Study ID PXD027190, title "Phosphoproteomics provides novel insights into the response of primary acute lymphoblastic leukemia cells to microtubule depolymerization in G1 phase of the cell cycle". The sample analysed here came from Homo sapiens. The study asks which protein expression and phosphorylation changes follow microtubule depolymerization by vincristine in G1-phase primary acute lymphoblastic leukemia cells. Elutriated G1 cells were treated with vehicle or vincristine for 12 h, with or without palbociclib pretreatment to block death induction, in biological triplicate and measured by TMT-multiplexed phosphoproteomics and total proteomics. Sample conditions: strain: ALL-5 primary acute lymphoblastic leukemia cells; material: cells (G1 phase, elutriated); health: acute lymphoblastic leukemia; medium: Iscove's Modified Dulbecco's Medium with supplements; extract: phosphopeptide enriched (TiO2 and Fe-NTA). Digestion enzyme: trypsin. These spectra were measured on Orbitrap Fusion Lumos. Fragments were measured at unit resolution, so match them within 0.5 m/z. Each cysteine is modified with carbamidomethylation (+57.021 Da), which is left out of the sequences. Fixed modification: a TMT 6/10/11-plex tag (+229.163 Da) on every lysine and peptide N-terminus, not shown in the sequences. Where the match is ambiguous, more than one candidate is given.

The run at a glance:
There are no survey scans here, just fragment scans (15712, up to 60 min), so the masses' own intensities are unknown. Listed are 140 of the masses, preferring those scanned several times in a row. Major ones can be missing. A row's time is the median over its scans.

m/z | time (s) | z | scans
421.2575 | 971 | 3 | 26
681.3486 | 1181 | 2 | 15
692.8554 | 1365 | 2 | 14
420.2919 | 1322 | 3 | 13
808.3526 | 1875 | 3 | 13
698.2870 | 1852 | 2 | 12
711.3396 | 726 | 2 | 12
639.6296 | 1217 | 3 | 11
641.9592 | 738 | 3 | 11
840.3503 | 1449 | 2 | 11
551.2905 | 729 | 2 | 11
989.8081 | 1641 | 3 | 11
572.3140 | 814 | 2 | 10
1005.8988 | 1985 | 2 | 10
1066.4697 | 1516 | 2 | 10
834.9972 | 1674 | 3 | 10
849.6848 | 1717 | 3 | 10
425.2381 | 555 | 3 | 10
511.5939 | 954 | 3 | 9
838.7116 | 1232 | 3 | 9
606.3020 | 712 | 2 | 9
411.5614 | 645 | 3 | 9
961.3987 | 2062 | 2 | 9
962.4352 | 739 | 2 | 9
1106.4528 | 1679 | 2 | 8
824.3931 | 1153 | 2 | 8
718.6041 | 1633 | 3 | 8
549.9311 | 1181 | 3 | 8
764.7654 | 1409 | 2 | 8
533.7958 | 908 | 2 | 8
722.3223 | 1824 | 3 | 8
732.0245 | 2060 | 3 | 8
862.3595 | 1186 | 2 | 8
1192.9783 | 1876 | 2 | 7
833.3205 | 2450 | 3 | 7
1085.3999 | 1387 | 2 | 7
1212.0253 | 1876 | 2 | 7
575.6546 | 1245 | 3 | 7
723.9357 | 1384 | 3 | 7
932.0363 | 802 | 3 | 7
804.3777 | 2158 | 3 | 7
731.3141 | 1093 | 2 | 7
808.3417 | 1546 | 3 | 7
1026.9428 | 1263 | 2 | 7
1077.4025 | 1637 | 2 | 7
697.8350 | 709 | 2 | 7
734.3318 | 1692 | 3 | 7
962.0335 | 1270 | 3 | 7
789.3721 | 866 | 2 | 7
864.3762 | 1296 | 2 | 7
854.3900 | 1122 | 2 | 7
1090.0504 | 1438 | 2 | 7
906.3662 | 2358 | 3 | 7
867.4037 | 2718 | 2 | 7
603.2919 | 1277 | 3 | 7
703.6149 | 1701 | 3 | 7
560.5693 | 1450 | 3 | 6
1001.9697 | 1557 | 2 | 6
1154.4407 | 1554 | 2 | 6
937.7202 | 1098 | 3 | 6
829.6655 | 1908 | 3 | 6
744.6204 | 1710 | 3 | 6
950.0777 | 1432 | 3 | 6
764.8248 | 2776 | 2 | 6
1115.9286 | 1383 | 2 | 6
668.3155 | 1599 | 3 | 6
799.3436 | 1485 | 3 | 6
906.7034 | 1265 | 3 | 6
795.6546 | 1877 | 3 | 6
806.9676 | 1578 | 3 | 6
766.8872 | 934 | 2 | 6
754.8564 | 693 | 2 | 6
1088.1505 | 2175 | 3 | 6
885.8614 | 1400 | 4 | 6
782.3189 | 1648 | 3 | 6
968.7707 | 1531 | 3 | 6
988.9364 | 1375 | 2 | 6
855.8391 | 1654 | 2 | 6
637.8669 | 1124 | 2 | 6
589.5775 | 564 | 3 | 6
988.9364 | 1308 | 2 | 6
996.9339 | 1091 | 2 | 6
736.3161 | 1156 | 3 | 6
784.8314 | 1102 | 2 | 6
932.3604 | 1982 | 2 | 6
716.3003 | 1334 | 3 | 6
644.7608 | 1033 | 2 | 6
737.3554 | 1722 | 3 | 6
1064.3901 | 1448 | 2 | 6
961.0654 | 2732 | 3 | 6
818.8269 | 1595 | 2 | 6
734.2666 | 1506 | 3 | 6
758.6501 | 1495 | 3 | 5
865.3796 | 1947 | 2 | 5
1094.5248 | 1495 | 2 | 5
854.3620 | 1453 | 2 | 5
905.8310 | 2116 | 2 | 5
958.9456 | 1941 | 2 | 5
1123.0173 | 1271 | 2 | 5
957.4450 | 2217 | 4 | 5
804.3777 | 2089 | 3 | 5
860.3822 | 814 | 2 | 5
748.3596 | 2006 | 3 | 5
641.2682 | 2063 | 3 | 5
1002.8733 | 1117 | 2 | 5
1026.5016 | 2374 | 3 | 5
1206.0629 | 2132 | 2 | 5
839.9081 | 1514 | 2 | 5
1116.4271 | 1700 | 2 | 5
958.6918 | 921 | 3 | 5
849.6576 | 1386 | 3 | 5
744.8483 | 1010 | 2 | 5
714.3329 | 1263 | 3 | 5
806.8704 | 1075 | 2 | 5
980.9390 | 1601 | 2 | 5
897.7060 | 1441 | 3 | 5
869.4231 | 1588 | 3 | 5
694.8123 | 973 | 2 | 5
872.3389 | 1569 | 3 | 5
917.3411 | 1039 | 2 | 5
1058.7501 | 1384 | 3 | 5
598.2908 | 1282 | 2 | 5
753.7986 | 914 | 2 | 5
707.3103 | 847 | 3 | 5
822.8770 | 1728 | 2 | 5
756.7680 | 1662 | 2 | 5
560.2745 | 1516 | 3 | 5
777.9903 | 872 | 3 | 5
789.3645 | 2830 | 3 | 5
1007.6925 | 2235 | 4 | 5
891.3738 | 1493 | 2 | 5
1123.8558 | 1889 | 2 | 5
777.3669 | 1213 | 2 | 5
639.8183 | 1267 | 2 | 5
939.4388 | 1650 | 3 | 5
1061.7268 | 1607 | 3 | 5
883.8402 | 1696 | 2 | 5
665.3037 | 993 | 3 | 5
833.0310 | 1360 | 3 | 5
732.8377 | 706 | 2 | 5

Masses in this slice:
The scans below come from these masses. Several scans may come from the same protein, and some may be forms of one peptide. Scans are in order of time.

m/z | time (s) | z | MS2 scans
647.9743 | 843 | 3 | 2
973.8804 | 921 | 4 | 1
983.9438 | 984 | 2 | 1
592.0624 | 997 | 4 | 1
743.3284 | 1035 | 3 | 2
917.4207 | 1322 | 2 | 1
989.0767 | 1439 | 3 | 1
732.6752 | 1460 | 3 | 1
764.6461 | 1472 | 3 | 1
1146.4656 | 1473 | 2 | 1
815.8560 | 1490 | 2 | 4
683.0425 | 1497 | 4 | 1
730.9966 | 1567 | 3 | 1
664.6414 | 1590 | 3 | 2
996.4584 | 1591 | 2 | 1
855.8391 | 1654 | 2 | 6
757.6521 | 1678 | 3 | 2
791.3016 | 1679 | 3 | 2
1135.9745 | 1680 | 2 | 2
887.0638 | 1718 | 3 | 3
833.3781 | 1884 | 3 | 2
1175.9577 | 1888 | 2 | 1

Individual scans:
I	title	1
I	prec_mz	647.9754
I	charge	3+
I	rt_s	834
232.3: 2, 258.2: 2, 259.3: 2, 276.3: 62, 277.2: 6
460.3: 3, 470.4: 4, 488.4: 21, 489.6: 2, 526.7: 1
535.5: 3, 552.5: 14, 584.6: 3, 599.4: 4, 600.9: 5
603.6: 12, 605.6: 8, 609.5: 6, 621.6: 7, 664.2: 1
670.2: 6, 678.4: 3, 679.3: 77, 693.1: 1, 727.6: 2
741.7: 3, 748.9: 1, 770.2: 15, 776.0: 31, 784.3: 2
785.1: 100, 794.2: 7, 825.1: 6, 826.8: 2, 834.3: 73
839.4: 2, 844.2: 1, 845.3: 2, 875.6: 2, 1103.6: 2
Proposed sequence: TEVSETARPSS[Phospho]PDTR
Est. probability: 95%
Could also be: TEVSETARPS[Phospho]SPDTR [5%]
Protein: Zinc finger BED domain-containing protein 4 (ZBED4, O75132)
Fragment annotation (best match): 276.3 -> y2, 488.4 -> y4, 839.4 -> y7, 584.6 -> y10++, 460.3 -> b2, 1103.6 -> b8, 552.5 -> b8++, 600.9 -> b9++, 776.0 -> b12++, 834.3 -> b13++, 470.4 -> y4-H2O, 535.5 -> y10-H3PO4++, 679.3 -> b11-H3PO4++, 727.6 -> b12-H3PO4++, 785.1 -> b13-H3PO4++, 825.1 -> b13-H2O++, 875.6 -> b14-H2O++, 489.6 -> y4 13C

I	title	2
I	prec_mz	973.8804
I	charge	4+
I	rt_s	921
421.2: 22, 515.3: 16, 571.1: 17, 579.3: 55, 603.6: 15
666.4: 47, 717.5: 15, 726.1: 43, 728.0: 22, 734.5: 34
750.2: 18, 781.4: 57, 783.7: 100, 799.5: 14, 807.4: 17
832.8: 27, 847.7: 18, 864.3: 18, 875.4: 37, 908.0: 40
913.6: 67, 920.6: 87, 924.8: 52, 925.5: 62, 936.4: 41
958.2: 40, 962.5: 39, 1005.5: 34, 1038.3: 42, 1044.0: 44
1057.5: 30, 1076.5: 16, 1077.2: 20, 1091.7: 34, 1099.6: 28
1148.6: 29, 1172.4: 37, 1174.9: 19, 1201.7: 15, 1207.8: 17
Proposed sequence: unassigned

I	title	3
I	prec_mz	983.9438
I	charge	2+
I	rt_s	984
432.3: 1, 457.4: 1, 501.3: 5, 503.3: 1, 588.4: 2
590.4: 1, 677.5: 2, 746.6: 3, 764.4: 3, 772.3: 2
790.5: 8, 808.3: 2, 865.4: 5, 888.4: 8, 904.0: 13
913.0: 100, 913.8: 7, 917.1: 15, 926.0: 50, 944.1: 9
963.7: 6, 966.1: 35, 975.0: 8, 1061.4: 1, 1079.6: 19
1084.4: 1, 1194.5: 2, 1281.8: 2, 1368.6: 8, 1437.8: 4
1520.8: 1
Proposed sequence: TTS[Phospho]SSDLTTSSSSSGPR
Est. probability: 70%
Could also be: TTSS[Phospho]SDLTTSSSSSGPR [20%]
Protein: DDB1- and CUL4-associated factor 10 (DCAF10, Q5QP82)
Fragment annotation (best match): 503.3 -> y5, 590.4 -> y6, 764.4 -> y8, 865.4 -> y9, 1079.6 -> y11, 1368.6 -> y14, 432.3 -> b2, 888.4 -> b6, 1437.8 -> y15-H3PO4, 501.3 -> b3-H3PO4, 588.4 -> b4-H3PO4, 790.5 -> b6-H3PO4, 975.0 -> precursor-H2O++

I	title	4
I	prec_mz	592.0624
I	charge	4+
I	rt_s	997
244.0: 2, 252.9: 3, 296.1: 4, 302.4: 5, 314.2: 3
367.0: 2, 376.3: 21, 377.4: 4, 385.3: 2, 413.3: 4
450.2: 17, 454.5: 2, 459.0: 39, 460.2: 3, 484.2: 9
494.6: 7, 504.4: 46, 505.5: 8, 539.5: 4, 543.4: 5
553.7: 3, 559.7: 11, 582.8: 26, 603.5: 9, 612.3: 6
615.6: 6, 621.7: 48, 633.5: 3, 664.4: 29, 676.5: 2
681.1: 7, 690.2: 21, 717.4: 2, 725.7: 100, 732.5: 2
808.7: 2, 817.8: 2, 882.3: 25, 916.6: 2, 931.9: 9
Proposed sequence: RRPS[Phospho]DENTIAPSEVQK
Est. probability: 80%
Could also be: RRPSDENT[Phospho]IAPSEVQK [20%]
Protein: Liprin-beta-1 (PPFIBP1, Q86W92)
Fragment annotation (best match): 376.3 -> y1, 504.4 -> y2, 252.9 -> y2++, 603.5 -> y3, 302.4 -> y3++, 732.5 -> y4, 367.0 -> y4++, 916.6 -> y6, 459.0 -> y6++, 494.6 -> y7++, 582.8 -> b7++, 633.5 -> b8++, 690.2 -> b9++, 725.7 -> b10++, 484.2 -> b10+++, 882.3 -> b13++, 931.9 -> b14++, 621.7 -> b14+++, 664.4 -> b15+++, 681.1 -> b9-H2O++, 676.5 -> b10-H3PO4++, 377.4 -> y1 13C, 505.5 -> y2 13C

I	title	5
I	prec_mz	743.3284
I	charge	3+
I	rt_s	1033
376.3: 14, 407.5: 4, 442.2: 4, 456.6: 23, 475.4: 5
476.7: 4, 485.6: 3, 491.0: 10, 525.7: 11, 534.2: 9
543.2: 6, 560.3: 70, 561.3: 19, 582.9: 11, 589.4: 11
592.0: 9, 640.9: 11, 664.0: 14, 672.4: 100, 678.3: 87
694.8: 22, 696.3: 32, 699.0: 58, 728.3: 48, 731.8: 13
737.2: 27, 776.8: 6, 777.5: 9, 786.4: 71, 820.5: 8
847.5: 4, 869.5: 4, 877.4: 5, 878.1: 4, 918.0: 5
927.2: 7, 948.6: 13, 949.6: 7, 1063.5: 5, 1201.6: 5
Proposed sequence: CTS[Phospho]PRSS[Phospho]DTEENVK
Est. probability: 45%
Could also be: CTS[Phospho]PRS[Phospho]SDTEENVK [30%]; CTSPRS[Phospho]S[Phospho]DTEENVK [15%]
Protein: Myc proto-oncogene protein (MYC, P01106)
Fragment annotation (best match): 376.3 -> y1, 475.4 -> y2, 589.4 -> y3, 847.5 -> y5, 948.6 -> y6, 1063.5 -> y7, 869.5 -> y12++, 456.6 -> b5++, 640.9 -> b8++, 877.4 -> b12++, 927.2 -> b13++, 560.3 -> b3-H3PO4, 407.5 -> b5-H3PO4++, 534.2 -> b7-H3PO4++, 592.0 -> b8-H3PO4++, 918.0 -> b13-H2O++, 561.3 -> b3-H3PO4 13C, 949.6 -> y6 13C

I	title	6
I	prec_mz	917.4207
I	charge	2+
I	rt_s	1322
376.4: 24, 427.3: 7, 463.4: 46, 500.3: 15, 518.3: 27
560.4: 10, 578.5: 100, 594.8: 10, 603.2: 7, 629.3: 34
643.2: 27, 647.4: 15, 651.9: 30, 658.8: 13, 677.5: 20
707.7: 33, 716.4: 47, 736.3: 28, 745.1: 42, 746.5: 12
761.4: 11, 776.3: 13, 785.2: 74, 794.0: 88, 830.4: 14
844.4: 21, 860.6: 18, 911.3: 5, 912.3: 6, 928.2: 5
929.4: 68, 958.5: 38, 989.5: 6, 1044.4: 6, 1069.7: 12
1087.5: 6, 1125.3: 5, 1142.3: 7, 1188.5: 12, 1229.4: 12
Proposed sequence: no confident match

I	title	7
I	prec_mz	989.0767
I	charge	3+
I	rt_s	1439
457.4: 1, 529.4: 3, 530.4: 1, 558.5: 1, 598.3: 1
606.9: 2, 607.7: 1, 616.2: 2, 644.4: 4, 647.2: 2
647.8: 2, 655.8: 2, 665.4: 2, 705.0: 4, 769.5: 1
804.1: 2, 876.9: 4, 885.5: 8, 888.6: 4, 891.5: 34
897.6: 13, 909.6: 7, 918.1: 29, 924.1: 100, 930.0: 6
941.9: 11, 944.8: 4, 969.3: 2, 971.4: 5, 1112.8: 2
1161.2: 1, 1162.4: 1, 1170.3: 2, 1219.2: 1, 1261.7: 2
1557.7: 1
Proposed sequence: unassigned

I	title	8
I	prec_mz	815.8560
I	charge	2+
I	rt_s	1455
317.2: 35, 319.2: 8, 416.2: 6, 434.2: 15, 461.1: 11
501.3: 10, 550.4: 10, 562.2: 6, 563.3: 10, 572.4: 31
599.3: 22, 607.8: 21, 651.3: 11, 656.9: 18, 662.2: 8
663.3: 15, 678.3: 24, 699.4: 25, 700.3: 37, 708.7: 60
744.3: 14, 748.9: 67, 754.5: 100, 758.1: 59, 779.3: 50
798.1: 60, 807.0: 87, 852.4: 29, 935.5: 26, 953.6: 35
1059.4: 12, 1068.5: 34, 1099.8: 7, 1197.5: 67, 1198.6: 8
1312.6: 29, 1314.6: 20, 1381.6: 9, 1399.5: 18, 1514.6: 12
Proposed sequence: SPSAS[Phospho]ITDEDSNV
Est. probability: 98%
Could also be: none
Protein: Liprin-beta-1 (PPFIBP1, Q86W92)
Fragment annotation: 319.2 -> y3, 434.2 -> y4, 563.3 -> y5, 678.3 -> y6, 779.3 -> y7, 1059.4 -> y9, 1314.6 -> y12, 317.2 -> b1, 501.3 -> b3, 572.4 -> b4, 852.4 -> b6, 953.6 -> b7, 1068.5 -> b8, 1197.5 -> b9, 1312.6 -> b10, 1399.5 -> b11, 416.2 -> y4-H2O, 754.5 -> b6-H3PO4, 935.5 -> b7-H2O, 1099.8 -> b9-H3PO4, 1381.6 -> b11-H2O, 807.0 -> precursor-H2O++, 1198.6 -> b9 13C

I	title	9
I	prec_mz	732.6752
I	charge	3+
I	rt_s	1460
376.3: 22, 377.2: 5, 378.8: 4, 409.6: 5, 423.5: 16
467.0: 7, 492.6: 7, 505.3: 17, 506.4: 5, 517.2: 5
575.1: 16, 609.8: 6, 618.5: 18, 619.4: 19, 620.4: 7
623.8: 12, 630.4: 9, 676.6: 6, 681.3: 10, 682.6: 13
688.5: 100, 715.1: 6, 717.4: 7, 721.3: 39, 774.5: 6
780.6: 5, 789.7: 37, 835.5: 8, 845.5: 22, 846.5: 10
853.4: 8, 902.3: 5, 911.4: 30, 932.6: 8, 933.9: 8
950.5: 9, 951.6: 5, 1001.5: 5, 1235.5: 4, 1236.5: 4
Proposed sequence: GTELSGASS[Phospho]FDDTNEK
Est. probability: 75%
Could also be: GTELSGAS[Phospho]SFDDTNEK [20%]
Protein: Zinc finger BED domain-containing protein 4 (ZBED4, O75132)
Fragment annotation (best match): 376.3 -> y1, 505.3 -> y2, 619.4 -> y3, 835.5 -> y5, 950.5 -> y6, 676.6 -> y9++, 517.2 -> b3, 630.4 -> b4, 717.4 -> b5, 774.5 -> b6, 845.5 -> b7, 423.5 -> b7++, 932.6 -> b8, 681.3 -> b11++, 789.7 -> b13++, 1001.5 -> b9-H3PO4, 575.1 -> b10-H3PO4++, 623.8 -> b10++ or y8-H2O++, 377.2 -> y1 13C, 506.4 -> y2 13C, 620.4 -> y3 13C, 951.6 -> y6 13C

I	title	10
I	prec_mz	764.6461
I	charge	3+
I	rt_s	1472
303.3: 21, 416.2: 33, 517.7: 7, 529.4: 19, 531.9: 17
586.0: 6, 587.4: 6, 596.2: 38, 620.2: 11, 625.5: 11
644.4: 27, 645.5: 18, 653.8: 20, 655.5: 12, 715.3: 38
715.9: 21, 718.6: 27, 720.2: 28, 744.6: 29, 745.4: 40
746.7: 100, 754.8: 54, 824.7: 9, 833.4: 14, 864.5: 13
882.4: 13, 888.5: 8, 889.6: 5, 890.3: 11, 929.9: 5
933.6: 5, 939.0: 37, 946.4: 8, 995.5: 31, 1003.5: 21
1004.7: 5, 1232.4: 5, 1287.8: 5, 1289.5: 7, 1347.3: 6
Proposed sequence: TSSDDES[Phospho]EEDEDDLLQR
Est. probability: 95%
Could also be: none
Protein: U3 small nucleolar RNA-associated protein 18 homolog (UTP18, Q9Y5J1)
Fragment annotation: 303.3 -> y2, 416.2 -> y3, 529.4 -> y4, 644.4 -> y5, 888.5 -> y7, 1003.5 -> y8, 864.5 -> b6, 1289.5 -> b9, 824.7 -> b12++, 882.4 -> b13++, 939.0 -> b14++, 995.5 -> b15++, 933.6 -> b7-H3PO4, 531.9 -> b8-H3PO4++, 596.2 -> b9-H3PO4++, 653.8 -> b10-H3PO4++, 718.6 -> b11-H3PO4++, 833.4 -> b13-H3PO4++, 890.3 -> b14-H3PO4++, 929.9 -> b14-H2O++, 946.4 -> b15-H3PO4++, 889.6 -> y7 13C, 1004.7 -> y8 13C

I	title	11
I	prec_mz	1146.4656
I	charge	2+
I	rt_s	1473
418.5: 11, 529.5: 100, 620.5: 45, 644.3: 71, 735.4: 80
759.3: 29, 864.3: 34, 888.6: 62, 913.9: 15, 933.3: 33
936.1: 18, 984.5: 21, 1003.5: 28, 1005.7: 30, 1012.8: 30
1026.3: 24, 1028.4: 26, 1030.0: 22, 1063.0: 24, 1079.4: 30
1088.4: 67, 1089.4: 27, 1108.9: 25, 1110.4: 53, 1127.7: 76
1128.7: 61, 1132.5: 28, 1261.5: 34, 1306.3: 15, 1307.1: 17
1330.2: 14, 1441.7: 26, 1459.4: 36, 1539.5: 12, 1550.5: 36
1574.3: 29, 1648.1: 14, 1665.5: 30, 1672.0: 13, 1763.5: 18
The same neutral mass as scan 10, in a different charge state and at about the same time. The peaks in common include scan 10's b6, y4, y5, y7 and y8.
Proposed sequence: TSSDDES[Phospho]EEDEDDLLQR
Est. probability: 99%
Could also be: none
Protein: U3 small nucleolar RNA-associated protein 18 homolog (UTP18, Q9Y5J1)
Fragment annotation: 529.5 -> y4, 644.3 -> y5, 759.3 -> y6, 888.6 -> y7, 1003.5 -> y8, 1132.5 -> y9, 1261.5 -> y10, 418.5 -> b2, 620.5 -> b4, 735.4 -> b5, 864.3 -> b6, 1763.5 -> b13, 1459.4 -> y12-H3PO4, 1539.5 -> y12-H2O, 933.3 -> b7-H3PO4, 1306.3 -> b10-H3PO4, 1550.5 -> b12-H3PO4, 1665.5 -> b13-H3PO4

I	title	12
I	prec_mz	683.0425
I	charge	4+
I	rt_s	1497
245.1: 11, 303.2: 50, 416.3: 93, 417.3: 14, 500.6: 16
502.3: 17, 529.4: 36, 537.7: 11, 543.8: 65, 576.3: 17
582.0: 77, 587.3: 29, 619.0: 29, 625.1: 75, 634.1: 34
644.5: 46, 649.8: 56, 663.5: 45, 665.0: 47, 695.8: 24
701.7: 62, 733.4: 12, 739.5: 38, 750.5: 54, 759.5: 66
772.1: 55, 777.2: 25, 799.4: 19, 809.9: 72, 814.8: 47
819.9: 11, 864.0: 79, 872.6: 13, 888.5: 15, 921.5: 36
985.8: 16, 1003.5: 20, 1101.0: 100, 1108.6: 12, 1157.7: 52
Proposed sequence: KTS[Phospho]SDDES[Phospho]EEDEDDLLQR
Est. probability: 40%
Could also be: KTSS[Phospho]DDES[Phospho]EEDEDDLLQR [35%]; KT[Phospho]SSDDES[Phospho]EEDEDDLLQR [10%]; KTS[Phospho]S[Phospho]DDESEEDEDDLLQR [5%]
Protein: U3 small nucleolar RNA-associated protein 18 homolog (UTP18, Q9Y5J1)
Fragment annotation (best match): 303.2 -> y2, 416.3 -> y3, 529.4 -> y4, 644.5 -> y5, 759.5 -> y6, 888.5 -> y7, 1003.5 -> y8, 502.3 -> y8++, 799.4 -> b9++, 864.0 -> b10++, 921.5 -> b11++, 985.8 -> b12++, 1101.0 -> b14++, 1157.7 -> b15++, 537.7 -> b6-H3PO4++, 750.5 -> b9-H3PO4++, 872.6 -> b11-H3PO4++, 1108.6 -> b15-H3PO4++, 587.3 -> b6++ or b1, 417.3 -> y3 13C

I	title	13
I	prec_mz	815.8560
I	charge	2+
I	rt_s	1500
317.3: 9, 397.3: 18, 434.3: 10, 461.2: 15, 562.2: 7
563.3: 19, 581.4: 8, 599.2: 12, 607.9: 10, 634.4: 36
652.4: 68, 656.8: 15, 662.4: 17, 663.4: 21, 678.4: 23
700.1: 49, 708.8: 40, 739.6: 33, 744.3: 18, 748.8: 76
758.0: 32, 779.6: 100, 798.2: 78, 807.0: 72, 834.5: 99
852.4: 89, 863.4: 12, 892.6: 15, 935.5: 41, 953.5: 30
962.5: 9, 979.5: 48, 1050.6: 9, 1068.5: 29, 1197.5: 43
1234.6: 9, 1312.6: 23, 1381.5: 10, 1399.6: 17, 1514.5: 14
The same precursor as scan 8. A modification may sit on another residue here, which would move the fragments between the two sites. Shared peaks include scan 8's b7, b8, b9, b10, b11, y4, y6 and y7.
Proposed sequence: S[Phospho]PSASITDEDSNV
Est. probability: 85%
Could also be: SPS[Phospho]ASITDEDSNV [15%]
Protein: Liprin-beta-1 (PPFIBP1, Q86W92)
Fragment annotation (best match): 434.3 -> y4, 678.4 -> y6, 779.6 -> y7, 892.6 -> y8, 979.5 -> y9, 1050.6 -> y10, 1234.6 -> y12, 397.3 -> b1, 581.4 -> b3, 652.4 -> b4, 739.6 -> b5, 852.4 -> b6, 953.5 -> b7, 1068.5 -> b8, 1197.5 -> b9, 1312.6 -> b10, 1399.6 -> b11, 962.5 -> y9-NH3, 634.4 -> b4-H2O, 834.5 -> b6-H2O, 935.5 -> b7-H2O, 563.3 -> y5 or b3-H2O, 807.0 -> precursor-H2O++

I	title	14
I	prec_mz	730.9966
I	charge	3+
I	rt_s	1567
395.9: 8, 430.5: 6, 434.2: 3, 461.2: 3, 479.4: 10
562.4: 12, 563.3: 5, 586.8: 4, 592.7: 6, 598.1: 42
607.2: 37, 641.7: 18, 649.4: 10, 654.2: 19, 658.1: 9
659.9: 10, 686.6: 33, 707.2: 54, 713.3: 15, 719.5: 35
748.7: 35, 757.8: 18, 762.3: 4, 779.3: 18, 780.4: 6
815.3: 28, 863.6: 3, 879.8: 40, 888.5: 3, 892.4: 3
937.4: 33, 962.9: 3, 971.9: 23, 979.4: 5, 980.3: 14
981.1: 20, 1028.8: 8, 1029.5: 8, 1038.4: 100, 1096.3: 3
Compared with scan 13, the neutral mass is about 560.27 Da heavier. The peaks in common include scan 13's y4, y7, y8 and y9.
Proposed sequence: DFAARS[Phospho]PSASITDEDSNV
Est. probability: 95%
Could also be: none
Protein: Liprin-beta-1 (PPFIBP1, Q86W92)
Fragment annotation: 434.2 -> y4, 779.3 -> y7, 892.4 -> y8, 979.4 -> y9, 395.9 -> b5++, 607.2 -> b9++, 707.2 -> b11++, 757.8 -> b12++, 879.8 -> b14++, 937.4 -> b15++, 980.3 -> b16++, 762.3 -> y7-NH3, 430.5 -> b6-H3PO4++, 658.1 -> b11-H3PO4++, 641.7 -> b10-H2O++ or b10-NH3++, 815.3 -> b13++ or y15++, 971.9 -> b16-NH3++ or b16-H2O++, 780.4 -> y7 13C

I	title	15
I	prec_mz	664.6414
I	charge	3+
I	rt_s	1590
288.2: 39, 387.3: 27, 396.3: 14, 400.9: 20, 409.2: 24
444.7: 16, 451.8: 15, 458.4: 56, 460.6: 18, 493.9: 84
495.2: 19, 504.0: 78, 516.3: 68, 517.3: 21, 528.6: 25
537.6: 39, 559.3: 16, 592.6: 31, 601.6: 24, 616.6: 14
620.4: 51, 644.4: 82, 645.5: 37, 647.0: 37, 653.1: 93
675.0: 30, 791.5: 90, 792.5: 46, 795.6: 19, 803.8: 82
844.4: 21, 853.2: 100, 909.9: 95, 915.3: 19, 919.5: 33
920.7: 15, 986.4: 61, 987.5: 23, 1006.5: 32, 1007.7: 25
Proposed sequence: AM[Oxidation]S[Phospho]QDGASQFQEVIR
Est. probability: 99%
Could also be: none
Protein: UTP--glucose-1-phosphate uridylyltransferase (UGP2, Q16851)
Fragment annotation: 288.2 -> y2, 387.3 -> y3, 516.3 -> y4, 644.4 -> y5, 791.5 -> y6, 396.3 -> y6++, 919.5 -> y7, 460.6 -> y7++, 1006.5 -> y8, 504.0 -> y8++, 915.3 -> b6, 986.4 -> b7, 493.9 -> b7++, 537.6 -> b8++, 601.6 -> b9++, 675.0 -> b10++, 853.2 -> b13++, 909.9 -> b14++, 616.6 -> y11-H2O++, 444.7 -> b7-H3PO4++, 803.8 -> b12++ or b13-H3PO4++, 517.3 -> y4 13C, 645.5 -> y5 13C, 792.5 -> y6 13C, 987.5 -> b7 13C

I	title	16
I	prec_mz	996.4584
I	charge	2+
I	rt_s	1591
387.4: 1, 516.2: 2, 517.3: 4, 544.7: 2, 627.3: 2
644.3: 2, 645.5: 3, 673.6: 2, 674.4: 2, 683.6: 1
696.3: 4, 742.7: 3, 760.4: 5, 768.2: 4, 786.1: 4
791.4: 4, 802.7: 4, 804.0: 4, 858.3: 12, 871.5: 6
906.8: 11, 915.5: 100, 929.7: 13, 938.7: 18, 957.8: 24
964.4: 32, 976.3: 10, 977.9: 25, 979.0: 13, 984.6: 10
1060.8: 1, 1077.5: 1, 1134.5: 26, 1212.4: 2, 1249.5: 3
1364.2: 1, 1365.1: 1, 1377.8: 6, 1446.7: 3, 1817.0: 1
The same neutral mass as scan 15, in a different charge state and at about the same time. Shared peaks include that scan's b6, y3, y4, y5 and y6.
Proposed sequence: AM[Oxidation]S[Phospho]QDGASQFQEVIR
Est. probability: 99%
Could also be: none
Protein: UTP--glucose-1-phosphate uridylyltransferase (UGP2, Q16851)
Fragment annotation: 387.4 -> y3, 516.2 -> y4, 644.3 -> y5, 791.4 -> y6, 1134.5 -> y10, 1249.5 -> y11, 1377.8 -> y12, 858.3 -> b5, 915.5 -> b6, 1446.7 -> y13-H3PO4, 517.3 -> b3-H3PO4, 645.5 -> b4-H3PO4, 760.4 -> b5-H3PO4

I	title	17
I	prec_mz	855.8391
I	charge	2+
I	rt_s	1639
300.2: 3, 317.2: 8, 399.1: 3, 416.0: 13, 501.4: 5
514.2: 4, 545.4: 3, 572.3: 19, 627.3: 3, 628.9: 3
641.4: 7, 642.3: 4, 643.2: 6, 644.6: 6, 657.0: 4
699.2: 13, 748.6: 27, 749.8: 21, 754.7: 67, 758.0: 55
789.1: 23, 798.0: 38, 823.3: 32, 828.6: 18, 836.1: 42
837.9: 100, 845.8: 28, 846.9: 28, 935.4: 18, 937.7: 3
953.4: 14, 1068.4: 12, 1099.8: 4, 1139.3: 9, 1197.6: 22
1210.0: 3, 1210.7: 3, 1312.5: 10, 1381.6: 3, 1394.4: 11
Against scan 8, this peptide measures about 79.97 Da heavier. The peaks in common include scan 8's b1, b3, b4, b7, b8, b9 and b10. Shifted by that mass: that scan's y3 to 399.1, y4 to 514.2, y5 to 643.2, y6 to 758.0, y9 to 1139.3.
Proposed sequence: SPSAS[Phospho]ITDEDS[Phospho]NV
Est. probability: 95%
Could also be: none
Protein: Liprin-beta-1 (PPFIBP1, Q86W92)
Fragment annotation: 399.1 -> y3, 514.2 -> y4, 643.2 -> y5, 758.0 -> y6, 1139.3 -> y9, 1394.4 -> y12, 317.2 -> b1, 501.4 -> b3, 572.3 -> b4, 953.4 -> b7, 1068.4 -> b8, 1197.6 -> b9, 1312.5 -> b10, 416.0 -> y4-H3PO4, 545.4 -> y5-H3PO4, 641.4 -> b5-H3PO4, 935.4 -> b7-H2O, 1381.6 -> b11-H3PO4, 642.3 -> b5-H3PO4 13C

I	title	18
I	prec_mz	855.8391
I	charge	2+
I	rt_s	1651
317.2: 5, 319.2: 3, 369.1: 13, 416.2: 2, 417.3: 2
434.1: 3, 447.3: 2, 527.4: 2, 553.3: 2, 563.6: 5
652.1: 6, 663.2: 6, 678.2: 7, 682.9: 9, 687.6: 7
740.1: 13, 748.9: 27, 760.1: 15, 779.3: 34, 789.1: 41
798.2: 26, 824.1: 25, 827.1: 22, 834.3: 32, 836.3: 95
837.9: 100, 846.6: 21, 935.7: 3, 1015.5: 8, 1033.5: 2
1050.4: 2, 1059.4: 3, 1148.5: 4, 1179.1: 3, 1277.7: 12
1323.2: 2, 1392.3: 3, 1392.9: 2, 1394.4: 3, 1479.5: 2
Against scan 8, the neutral mass is about 79.97 Da heavier. The peaks in common include that scan's b1, y3, y4, y6, y7 and y9. Moved by the same mass: scan 8's b4 to 652.1, b7 to 1033.5, b8 to 1148.5, b9 to 1277.7, b11 to 1479.5.
Proposed sequence: SPS[Phospho]AS[Phospho]ITDEDSNV
Est. probability: 85%
Could also be: S[Phospho]PSAS[Phospho]ITDEDSNV [10%]
Protein: Liprin-beta-1 (PPFIBP1, Q86W92)
Fragment annotation (best match): 319.2 -> y3, 434.1 -> y4, 678.2 -> y6, 779.3 -> y7, 1059.4 -> y9, 1394.4 -> y12, 317.2 -> b1, 652.1 -> b4, 1033.5 -> b7, 1148.5 -> b8, 1277.7 -> b9, 1479.5 -> b11, 416.2 -> y4-H2O, 417.3 -> y4-NH3, 834.3 -> b6-H3PO4, 1015.5 -> b7-H2O, 1050.4 -> b8-H3PO4, 553.3 -> a3, 846.6 -> precursor-H2O++

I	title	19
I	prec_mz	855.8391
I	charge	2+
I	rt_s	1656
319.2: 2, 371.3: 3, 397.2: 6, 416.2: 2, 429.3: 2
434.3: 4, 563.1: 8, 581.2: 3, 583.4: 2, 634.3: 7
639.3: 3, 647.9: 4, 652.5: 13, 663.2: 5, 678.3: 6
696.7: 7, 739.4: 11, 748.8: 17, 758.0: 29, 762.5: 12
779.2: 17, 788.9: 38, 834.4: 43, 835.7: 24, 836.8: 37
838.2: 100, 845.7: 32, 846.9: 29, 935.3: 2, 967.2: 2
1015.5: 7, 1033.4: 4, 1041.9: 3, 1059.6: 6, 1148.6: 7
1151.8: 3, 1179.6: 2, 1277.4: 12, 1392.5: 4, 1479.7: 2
The same precursor as scan 18 and at about the same time. A modification may sit on another residue here, which would move the fragments between the two sites. Shared peaks include scan 18's b8, b9, b11, y3, y4, y6, y7 and y9.
Proposed sequence: S[Phospho]PSAS[Phospho]ITDEDSNV
Est. probability: 85%
Could also be: S[Phospho]PS[Phospho]ASITDEDSNV [10%]
Protein: Liprin-beta-1 (PPFIBP1, Q86W92)
Fragment annotation (best match): 319.2 -> y3, 434.3 -> y4, 678.3 -> y6, 779.2 -> y7, 1059.6 -> y9, 397.2 -> b1, 581.2 -> b3, 652.5 -> b4, 1033.4 -> b7, 1148.6 -> b8, 1277.4 -> b9, 1392.5 -> b10, 1479.7 -> b11, 416.2 -> y4-H2O, 762.5 -> y7-NH3, 634.3 -> b4-H2O, 834.4 -> b6-H3PO4, 935.3 -> b7-H3PO4, 1015.5 -> b7-H2O, 1179.6 -> b9-H3PO4, 563.1 -> y5 or b3-H2O

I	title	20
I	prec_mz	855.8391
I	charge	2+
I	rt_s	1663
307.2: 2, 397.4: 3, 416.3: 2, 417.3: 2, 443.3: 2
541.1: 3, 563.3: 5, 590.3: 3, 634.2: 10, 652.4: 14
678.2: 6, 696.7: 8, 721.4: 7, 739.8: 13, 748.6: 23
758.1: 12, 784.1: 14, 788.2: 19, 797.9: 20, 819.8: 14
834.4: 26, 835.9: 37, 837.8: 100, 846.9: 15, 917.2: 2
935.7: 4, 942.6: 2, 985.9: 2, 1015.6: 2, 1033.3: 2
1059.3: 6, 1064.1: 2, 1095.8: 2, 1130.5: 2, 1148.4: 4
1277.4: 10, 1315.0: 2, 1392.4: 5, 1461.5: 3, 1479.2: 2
Same precursor as scan 18 and at about the same time. A modification may sit on another residue here, which would move the fragments between the two sites. The peaks in common include scan 18's b4, b7, b8, b9, y6 and y9.
Proposed sequence: S[Phospho]PSAS[Phospho]ITDEDSNV
Est. probability: 55%
Could also be: S[Phospho]PS[Phospho]ASITDEDSNV [40%]
Protein: Liprin-beta-1 (PPFIBP1, Q86W92)
Fragment annotation (best match): 678.2 -> y6, 1059.3 -> y9, 397.4 -> b1, 652.4 -> b4, 1033.3 -> b7, 1148.4 -> b8, 1277.4 -> b9, 1392.4 -> b10, 634.2 -> b4-H2O, 721.4 -> b5-H3PO4, 834.4 -> b6-H3PO4, 1015.6 -> b7-H2O, 1461.5 -> b11-H2O, 846.9 -> precursor-H2O++

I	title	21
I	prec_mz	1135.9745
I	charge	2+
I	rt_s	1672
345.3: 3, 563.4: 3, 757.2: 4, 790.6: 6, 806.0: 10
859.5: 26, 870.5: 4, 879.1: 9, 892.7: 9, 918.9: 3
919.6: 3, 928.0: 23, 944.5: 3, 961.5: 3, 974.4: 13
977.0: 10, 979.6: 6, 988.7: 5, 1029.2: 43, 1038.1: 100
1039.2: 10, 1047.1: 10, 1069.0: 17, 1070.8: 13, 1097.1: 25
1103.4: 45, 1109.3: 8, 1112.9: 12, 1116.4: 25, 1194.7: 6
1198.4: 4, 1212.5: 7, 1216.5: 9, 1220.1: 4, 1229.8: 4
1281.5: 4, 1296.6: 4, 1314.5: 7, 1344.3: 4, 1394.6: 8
Relative to scan 14, the neutral mass is about 79.97 Da heavier. Recurring here: scan 14's y8 and y9. Shifted by that mass, divided by the ion's charge: that scan's b14++ to 919.6, b15++ to 977.0.
Proposed sequence: DFAARS[Phospho]PS[Phospho]ASITDEDSNV
Est. probability: 50%
Could also be: DFAARS[Phospho]PSAS[Phospho]ITDEDSNV [45%]
Protein: Liprin-beta-1 (PPFIBP1, Q86W92)
Fragment annotation (best match): 892.7 -> y8, 979.6 -> y9, 1314.5 -> y12, 345.3 -> b1, 790.6 -> b5, 919.6 -> b14++, 977.0 -> b15++, 961.5 -> y9-H2O, 1216.5 -> y12-H3PO4, 1296.6 -> y12-H2O, 859.5 -> b6-H3PO4, 1194.7 -> b9-H3PO4, 1281.5 -> b10-H3PO4, 1394.6 -> b11-H3PO4, 870.5 -> b14-H3PO4++, 928.0 -> b15-H3PO4++, 806.0 -> b13-H3PO4++ or y15-H3PO4++

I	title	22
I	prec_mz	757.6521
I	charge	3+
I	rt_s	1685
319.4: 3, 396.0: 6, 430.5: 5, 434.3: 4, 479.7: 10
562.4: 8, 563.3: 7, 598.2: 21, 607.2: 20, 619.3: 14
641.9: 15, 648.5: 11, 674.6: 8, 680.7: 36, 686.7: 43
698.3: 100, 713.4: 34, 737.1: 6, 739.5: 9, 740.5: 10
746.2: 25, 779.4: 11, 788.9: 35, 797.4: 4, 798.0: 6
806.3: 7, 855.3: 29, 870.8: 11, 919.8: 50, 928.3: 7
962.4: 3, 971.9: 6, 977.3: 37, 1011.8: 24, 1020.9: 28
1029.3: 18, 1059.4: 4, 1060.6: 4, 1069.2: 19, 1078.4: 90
Against scan 14, the neutral mass is about 79.97 Da heavier. Recurring here: that scan's b5++, y4 and y7. Moved by the same mass, divided by the ion's charge: that scan's b12++ to 797.4, b14++ to 919.8, b15++ to 977.3.
Proposed sequence: DFAARS[Phospho]PS[Phospho]ASITDEDSNV
Est. probability: 50%
Could also be: DFAARS[Phospho]PSAS[Phospho]ITDEDSNV [30%]; DFAARSPS[Phospho]AS[Phospho]ITDEDSNV [5%]
Protein: Liprin-beta-1 (PPFIBP1, Q86W92)
Fragment annotation (best match): 319.4 -> y3, 434.3 -> y4, 779.4 -> y7, 396.0 -> b5++, 479.7 -> b6++, 797.4 -> b12++, 919.8 -> b14++, 977.3 -> b15++, 1020.9 -> b16++, 962.4 -> y9-NH3, 430.5 -> b6-H3PO4++, 562.4 -> b8-H3PO4++, 598.2 -> b9-H3PO4++, 698.3 -> b11-H3PO4++, 870.8 -> b14-H3PO4++, 928.3 -> b15-H3PO4++, 971.9 -> b16-H3PO4++, 1011.8 -> b16-H2O++ or b16-NH3++

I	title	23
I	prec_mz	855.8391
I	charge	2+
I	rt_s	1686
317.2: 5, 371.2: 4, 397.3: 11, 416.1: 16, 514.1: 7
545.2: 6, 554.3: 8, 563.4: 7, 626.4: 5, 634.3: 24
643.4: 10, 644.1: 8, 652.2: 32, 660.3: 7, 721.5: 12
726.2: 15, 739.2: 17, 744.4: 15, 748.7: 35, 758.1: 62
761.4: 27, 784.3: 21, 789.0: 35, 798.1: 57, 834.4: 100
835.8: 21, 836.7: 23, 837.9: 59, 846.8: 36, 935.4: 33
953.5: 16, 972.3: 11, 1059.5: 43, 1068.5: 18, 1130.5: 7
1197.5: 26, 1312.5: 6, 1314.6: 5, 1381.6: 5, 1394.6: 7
Same precursor as scan 17. A modification may sit on another residue here, which would move the fragments between the two sites. Shared peaks include scan 17's b7, b8, b9, b10, y4, y5 and y6.
Proposed sequence: S[Phospho]PSASITDEDS[Phospho]NV
Est. probability: 75%
Could also be: SPS[Phospho]ASITDEDS[Phospho]NV [20%]
Protein: Liprin-beta-1 (PPFIBP1, Q86W92)
Fragment annotation (best match): 514.1 -> y4, 643.4 -> y5, 758.1 -> y6, 972.3 -> y8, 1059.5 -> y9, 1130.5 -> y10, 1314.6 -> y12, 397.3 -> b1, 652.2 -> b4, 739.2 -> b5, 953.5 -> b7, 1068.5 -> b8, 1197.5 -> b9, 1312.5 -> b10, 416.1 -> y4-H3PO4, 545.2 -> y5-H3PO4, 660.3 -> y6-H3PO4, 761.4 -> y7-H3PO4, 563.4 -> b3-H2O, 554.3 -> b4-H3PO4, 634.3 -> b4-H2O, 721.5 -> b5-H2O, 834.4 -> b6-H2O, 935.4 -> b7-H2O, 1381.6 -> b11-H3PO4, 846.8 -> precursor-H2O++

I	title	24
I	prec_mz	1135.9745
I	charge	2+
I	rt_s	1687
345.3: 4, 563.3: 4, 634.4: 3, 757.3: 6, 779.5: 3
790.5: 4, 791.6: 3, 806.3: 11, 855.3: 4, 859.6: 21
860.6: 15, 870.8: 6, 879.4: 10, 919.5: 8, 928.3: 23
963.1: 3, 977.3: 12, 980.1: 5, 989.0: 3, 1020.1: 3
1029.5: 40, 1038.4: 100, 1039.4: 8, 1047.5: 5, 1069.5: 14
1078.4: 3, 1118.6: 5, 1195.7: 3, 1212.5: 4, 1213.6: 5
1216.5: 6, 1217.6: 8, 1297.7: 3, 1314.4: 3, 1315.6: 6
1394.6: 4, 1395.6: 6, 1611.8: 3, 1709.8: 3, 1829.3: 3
Compared with scan 14, this peptide measures about 79.97 Da heavier. The peaks in common include scan 14's y7. Shifted by that mass, divided by the ion's charge: that scan's b14++ to 919.5, b15++ to 977.3.
Proposed sequence: DFAARS[Phospho]PSAS[Phospho]ITDEDSNV
Est. probability: 75%
Could also be: DFAARS[Phospho]PS[Phospho]ASITDEDSNV [10%]; DFAARS[Phospho]PSASITDEDS[Phospho]NV [5%]
Protein: Liprin-beta-1 (PPFIBP1, Q86W92)
Fragment annotation (best match): 779.5 -> y7, 1217.6 -> y11, 1314.4 -> y12, 345.3 -> b1, 634.4 -> b4, 790.5 -> b5, 1212.5 -> b9, 919.5 -> b14++, 977.3 -> b15++, 1216.5 -> y12-H3PO4, 1297.7 -> y12-NH3, 859.6 -> b6-H3PO4, 1195.7 -> b9-NH3, 1394.6 -> b11-H3PO4, 870.8 -> b14-H3PO4++, 928.3 -> b15-H3PO4++, 806.3 -> b13-H3PO4++ or y15-H3PO4++, 860.6 -> b6-H3PO4 13C

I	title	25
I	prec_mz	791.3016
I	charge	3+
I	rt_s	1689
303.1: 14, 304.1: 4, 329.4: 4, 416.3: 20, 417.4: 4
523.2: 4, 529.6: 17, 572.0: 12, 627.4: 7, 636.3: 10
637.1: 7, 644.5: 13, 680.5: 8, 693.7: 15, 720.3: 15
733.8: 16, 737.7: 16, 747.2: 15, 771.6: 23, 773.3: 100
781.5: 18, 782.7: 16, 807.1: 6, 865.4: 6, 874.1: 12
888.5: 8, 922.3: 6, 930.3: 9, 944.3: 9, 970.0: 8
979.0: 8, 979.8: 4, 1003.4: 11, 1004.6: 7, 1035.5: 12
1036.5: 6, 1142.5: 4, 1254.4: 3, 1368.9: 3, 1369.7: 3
Proposed sequence: TSS[Phospho]DDES[Phospho]EEDEDDLLQR
Est. probability: 40%
Could also be: TS[Phospho]SDDES[Phospho]EEDEDDLLQR [35%]; T[Phospho]SSDDES[Phospho]EEDEDDLLQR [15%]
Protein: U3 small nucleolar RNA-associated protein 18 homolog (UTP18, Q9Y5J1)
Fragment annotation (best match): 303.1 -> y2, 416.3 -> y3, 529.6 -> y4, 644.5 -> y5, 888.5 -> y7, 1003.4 -> y8, 944.3 -> b6, 807.1 -> b11++, 922.3 -> b13++, 979.0 -> b14++, 1035.5 -> b15++, 627.4 -> y5-NH3, 1142.5 -> b8-H3PO4, 572.0 -> b8-H3PO4++, 636.3 -> b9-H3PO4++, 693.7 -> b10-H3PO4++, 733.8 -> b10-H2O++, 930.3 -> b14-H3PO4++, 970.0 -> b14-H2O++, 417.4 -> y3 13C

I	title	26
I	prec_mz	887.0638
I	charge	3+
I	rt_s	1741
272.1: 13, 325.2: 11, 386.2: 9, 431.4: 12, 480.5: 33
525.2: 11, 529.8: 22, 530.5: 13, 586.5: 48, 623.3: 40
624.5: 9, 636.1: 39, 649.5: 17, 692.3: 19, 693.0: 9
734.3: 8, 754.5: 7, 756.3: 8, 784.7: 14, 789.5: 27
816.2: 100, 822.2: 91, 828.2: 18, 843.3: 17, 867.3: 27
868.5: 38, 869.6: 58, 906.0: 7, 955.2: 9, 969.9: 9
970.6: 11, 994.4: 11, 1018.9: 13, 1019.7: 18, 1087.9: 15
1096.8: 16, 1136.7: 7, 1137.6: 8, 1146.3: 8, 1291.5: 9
Proposed sequence: unknown

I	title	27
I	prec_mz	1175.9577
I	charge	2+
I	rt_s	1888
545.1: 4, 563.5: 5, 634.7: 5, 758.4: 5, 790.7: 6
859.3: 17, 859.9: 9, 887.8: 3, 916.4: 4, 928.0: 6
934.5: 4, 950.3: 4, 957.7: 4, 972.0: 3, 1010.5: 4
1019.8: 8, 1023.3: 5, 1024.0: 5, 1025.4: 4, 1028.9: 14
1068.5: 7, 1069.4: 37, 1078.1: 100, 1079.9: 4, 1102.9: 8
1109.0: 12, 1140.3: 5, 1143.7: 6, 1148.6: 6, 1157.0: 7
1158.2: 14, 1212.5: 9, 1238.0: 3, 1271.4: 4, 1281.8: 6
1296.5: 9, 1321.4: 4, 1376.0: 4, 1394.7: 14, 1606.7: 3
Proposed sequence: DFAARS[Phospho]PSAS[Phospho]ITDEDS[Phospho]NV
Est. probability: 45%
Could also be: DFAARS[Phospho]PS[Phospho]ASITDEDS[Phospho]NV [20%]; DFAARSPS[Phospho]AS[Phospho]ITDEDS[Phospho]NV [15%]; DFAARS[Phospho]PSASIT[Phospho]DEDS[Phospho]NV [10%]
Protein: Liprin-beta-1 (PPFIBP1, Q86W92)
Fragment annotation (best match): 758.4 -> y6, 859.3 -> y7, 1394.7 -> y12, 563.5 -> b3, 634.7 -> b4, 790.7 -> b5, 957.7 -> b6, 1212.5 -> b9, 1296.5 -> y12-H3PO4, 1281.8 -> b10-H3PO4

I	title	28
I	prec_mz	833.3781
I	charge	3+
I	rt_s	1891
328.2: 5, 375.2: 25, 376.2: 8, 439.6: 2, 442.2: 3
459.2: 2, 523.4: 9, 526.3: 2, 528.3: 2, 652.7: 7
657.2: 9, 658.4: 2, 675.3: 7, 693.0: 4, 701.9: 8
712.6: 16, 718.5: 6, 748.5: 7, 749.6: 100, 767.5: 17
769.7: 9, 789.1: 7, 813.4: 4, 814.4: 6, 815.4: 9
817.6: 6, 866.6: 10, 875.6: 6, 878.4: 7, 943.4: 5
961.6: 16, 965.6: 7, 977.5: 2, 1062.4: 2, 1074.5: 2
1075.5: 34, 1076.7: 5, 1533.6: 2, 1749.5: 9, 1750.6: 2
Proposed sequence: SQS[Phospho]TTFNPDDMSEPEFK
Est. probability: 50%
Could also be: S[Phospho]QSTTFNPDDMSEPEFK [35%]; SQST[Phospho]TFNPDDMSEPEFK [15%]
Protein: Liprin-beta-1 (PPFIBP1, Q86W92)
Fragment annotation (best match): 523.4 -> y2, 749.6 -> y4, 375.2 -> y4++, 878.4 -> y5, 965.6 -> y6, 712.6 -> y10++, 769.7 -> y11++, 814.4 -> b5, 961.6 -> b6, 1075.5 -> b7, 701.9 -> b10++, 1533.6 -> b11, 767.5 -> b11++, 1749.5 -> b13, 943.4 -> b6-H2O, 977.5 -> b7-H3PO4, 1074.5 -> b8-H3PO4, 693.0 -> b10-H2O++, 718.5 -> b11-H3PO4++, 866.6 -> b13-H2O++, 1076.7 -> b7 13C, 1750.6 -> b13 13C

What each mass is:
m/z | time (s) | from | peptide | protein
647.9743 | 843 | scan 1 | TEVSETARPSS[Phospho]PDTR (site uncertain) | ZBED4
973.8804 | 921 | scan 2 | no label | -
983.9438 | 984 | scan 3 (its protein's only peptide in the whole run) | TTS[Phospho]SSDLTTSSSSSGPR (site uncertain) | DCAF10 (rests on one peptide)
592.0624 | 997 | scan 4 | RRPS[Phospho]DENTIAPSEVQK (site uncertain) | PPFIBP1
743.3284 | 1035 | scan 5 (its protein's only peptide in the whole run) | CTS[Phospho]PRSS[Phospho]DTEENVK (site uncertain) | MYC (rests on one peptide)
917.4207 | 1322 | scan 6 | no label | -
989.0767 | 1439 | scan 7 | no label | -
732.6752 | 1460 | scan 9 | GTELSGASS[Phospho]FDDTNEK (site uncertain) | ZBED4
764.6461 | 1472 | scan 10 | TSSDDES[Phospho]EEDEDDLLQR | UTP18
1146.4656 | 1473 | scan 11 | TSSDDES[Phospho]EEDEDDLLQR | UTP18
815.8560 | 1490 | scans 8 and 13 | SPSAS[Phospho]ITDEDSNV | PPFIBP1
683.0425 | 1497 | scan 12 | KTS[Phospho]SDDES[Phospho]EEDEDDLLQR (site uncertain) | UTP18
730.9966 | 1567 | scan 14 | DFAARS[Phospho]PSASITDEDSNV | PPFIBP1
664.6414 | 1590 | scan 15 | AM[Oxidation]S[Phospho]QDGASQFQEVIR | UGP2
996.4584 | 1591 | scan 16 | AM[Oxidation]S[Phospho]QDGASQFQEVIR | UGP2
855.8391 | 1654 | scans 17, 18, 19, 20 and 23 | SPSAS[Phospho]ITDEDS[Phospho]NV | PPFIBP1
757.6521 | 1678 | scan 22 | DFAARS[Phospho]PS[Phospho]ASITDEDSNV (site uncertain) | PPFIBP1
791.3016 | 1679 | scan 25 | TSS[Phospho]DDES[Phospho]EEDEDDLLQR (site uncertain) | UTP18
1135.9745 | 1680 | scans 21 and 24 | DFAARS[Phospho]PSAS[Phospho]ITDEDSNV (site uncertain) | PPFIBP1
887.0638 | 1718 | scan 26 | no label | -
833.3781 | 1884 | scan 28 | SQS[Phospho]TTFNPDDMSEPEFK (site uncertain) | PPFIBP1
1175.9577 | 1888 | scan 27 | DFAARS[Phospho]PSAS[Phospho]ITDEDS[Phospho]NV (site uncertain) | PPFIBP1

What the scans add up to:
- Scans 1 and 9: 2 peptides of Zinc finger BED domain-containing protein 4 (ZBED4, O75132). These scans cover residues 614-628 and 632-647 of its 1171 residues.
- Scans 4, 8, 13, 14, 17, 18, 19, 20, 21, 22, 23, 24, 27 and 28: 4 peptides of Liprin-beta-1 (PPFIBP1, Q86W92). These scans cover residues 599-615, 791-806 and 994-1011 of its 1011 residues.
- Scans 10, 11, 12 and 25: 2 peptides of U3 small nucleolar RNA-associated protein 18 homolog (UTP18, Q9Y5J1). These scans cover residues 203-220 of its 556 residues.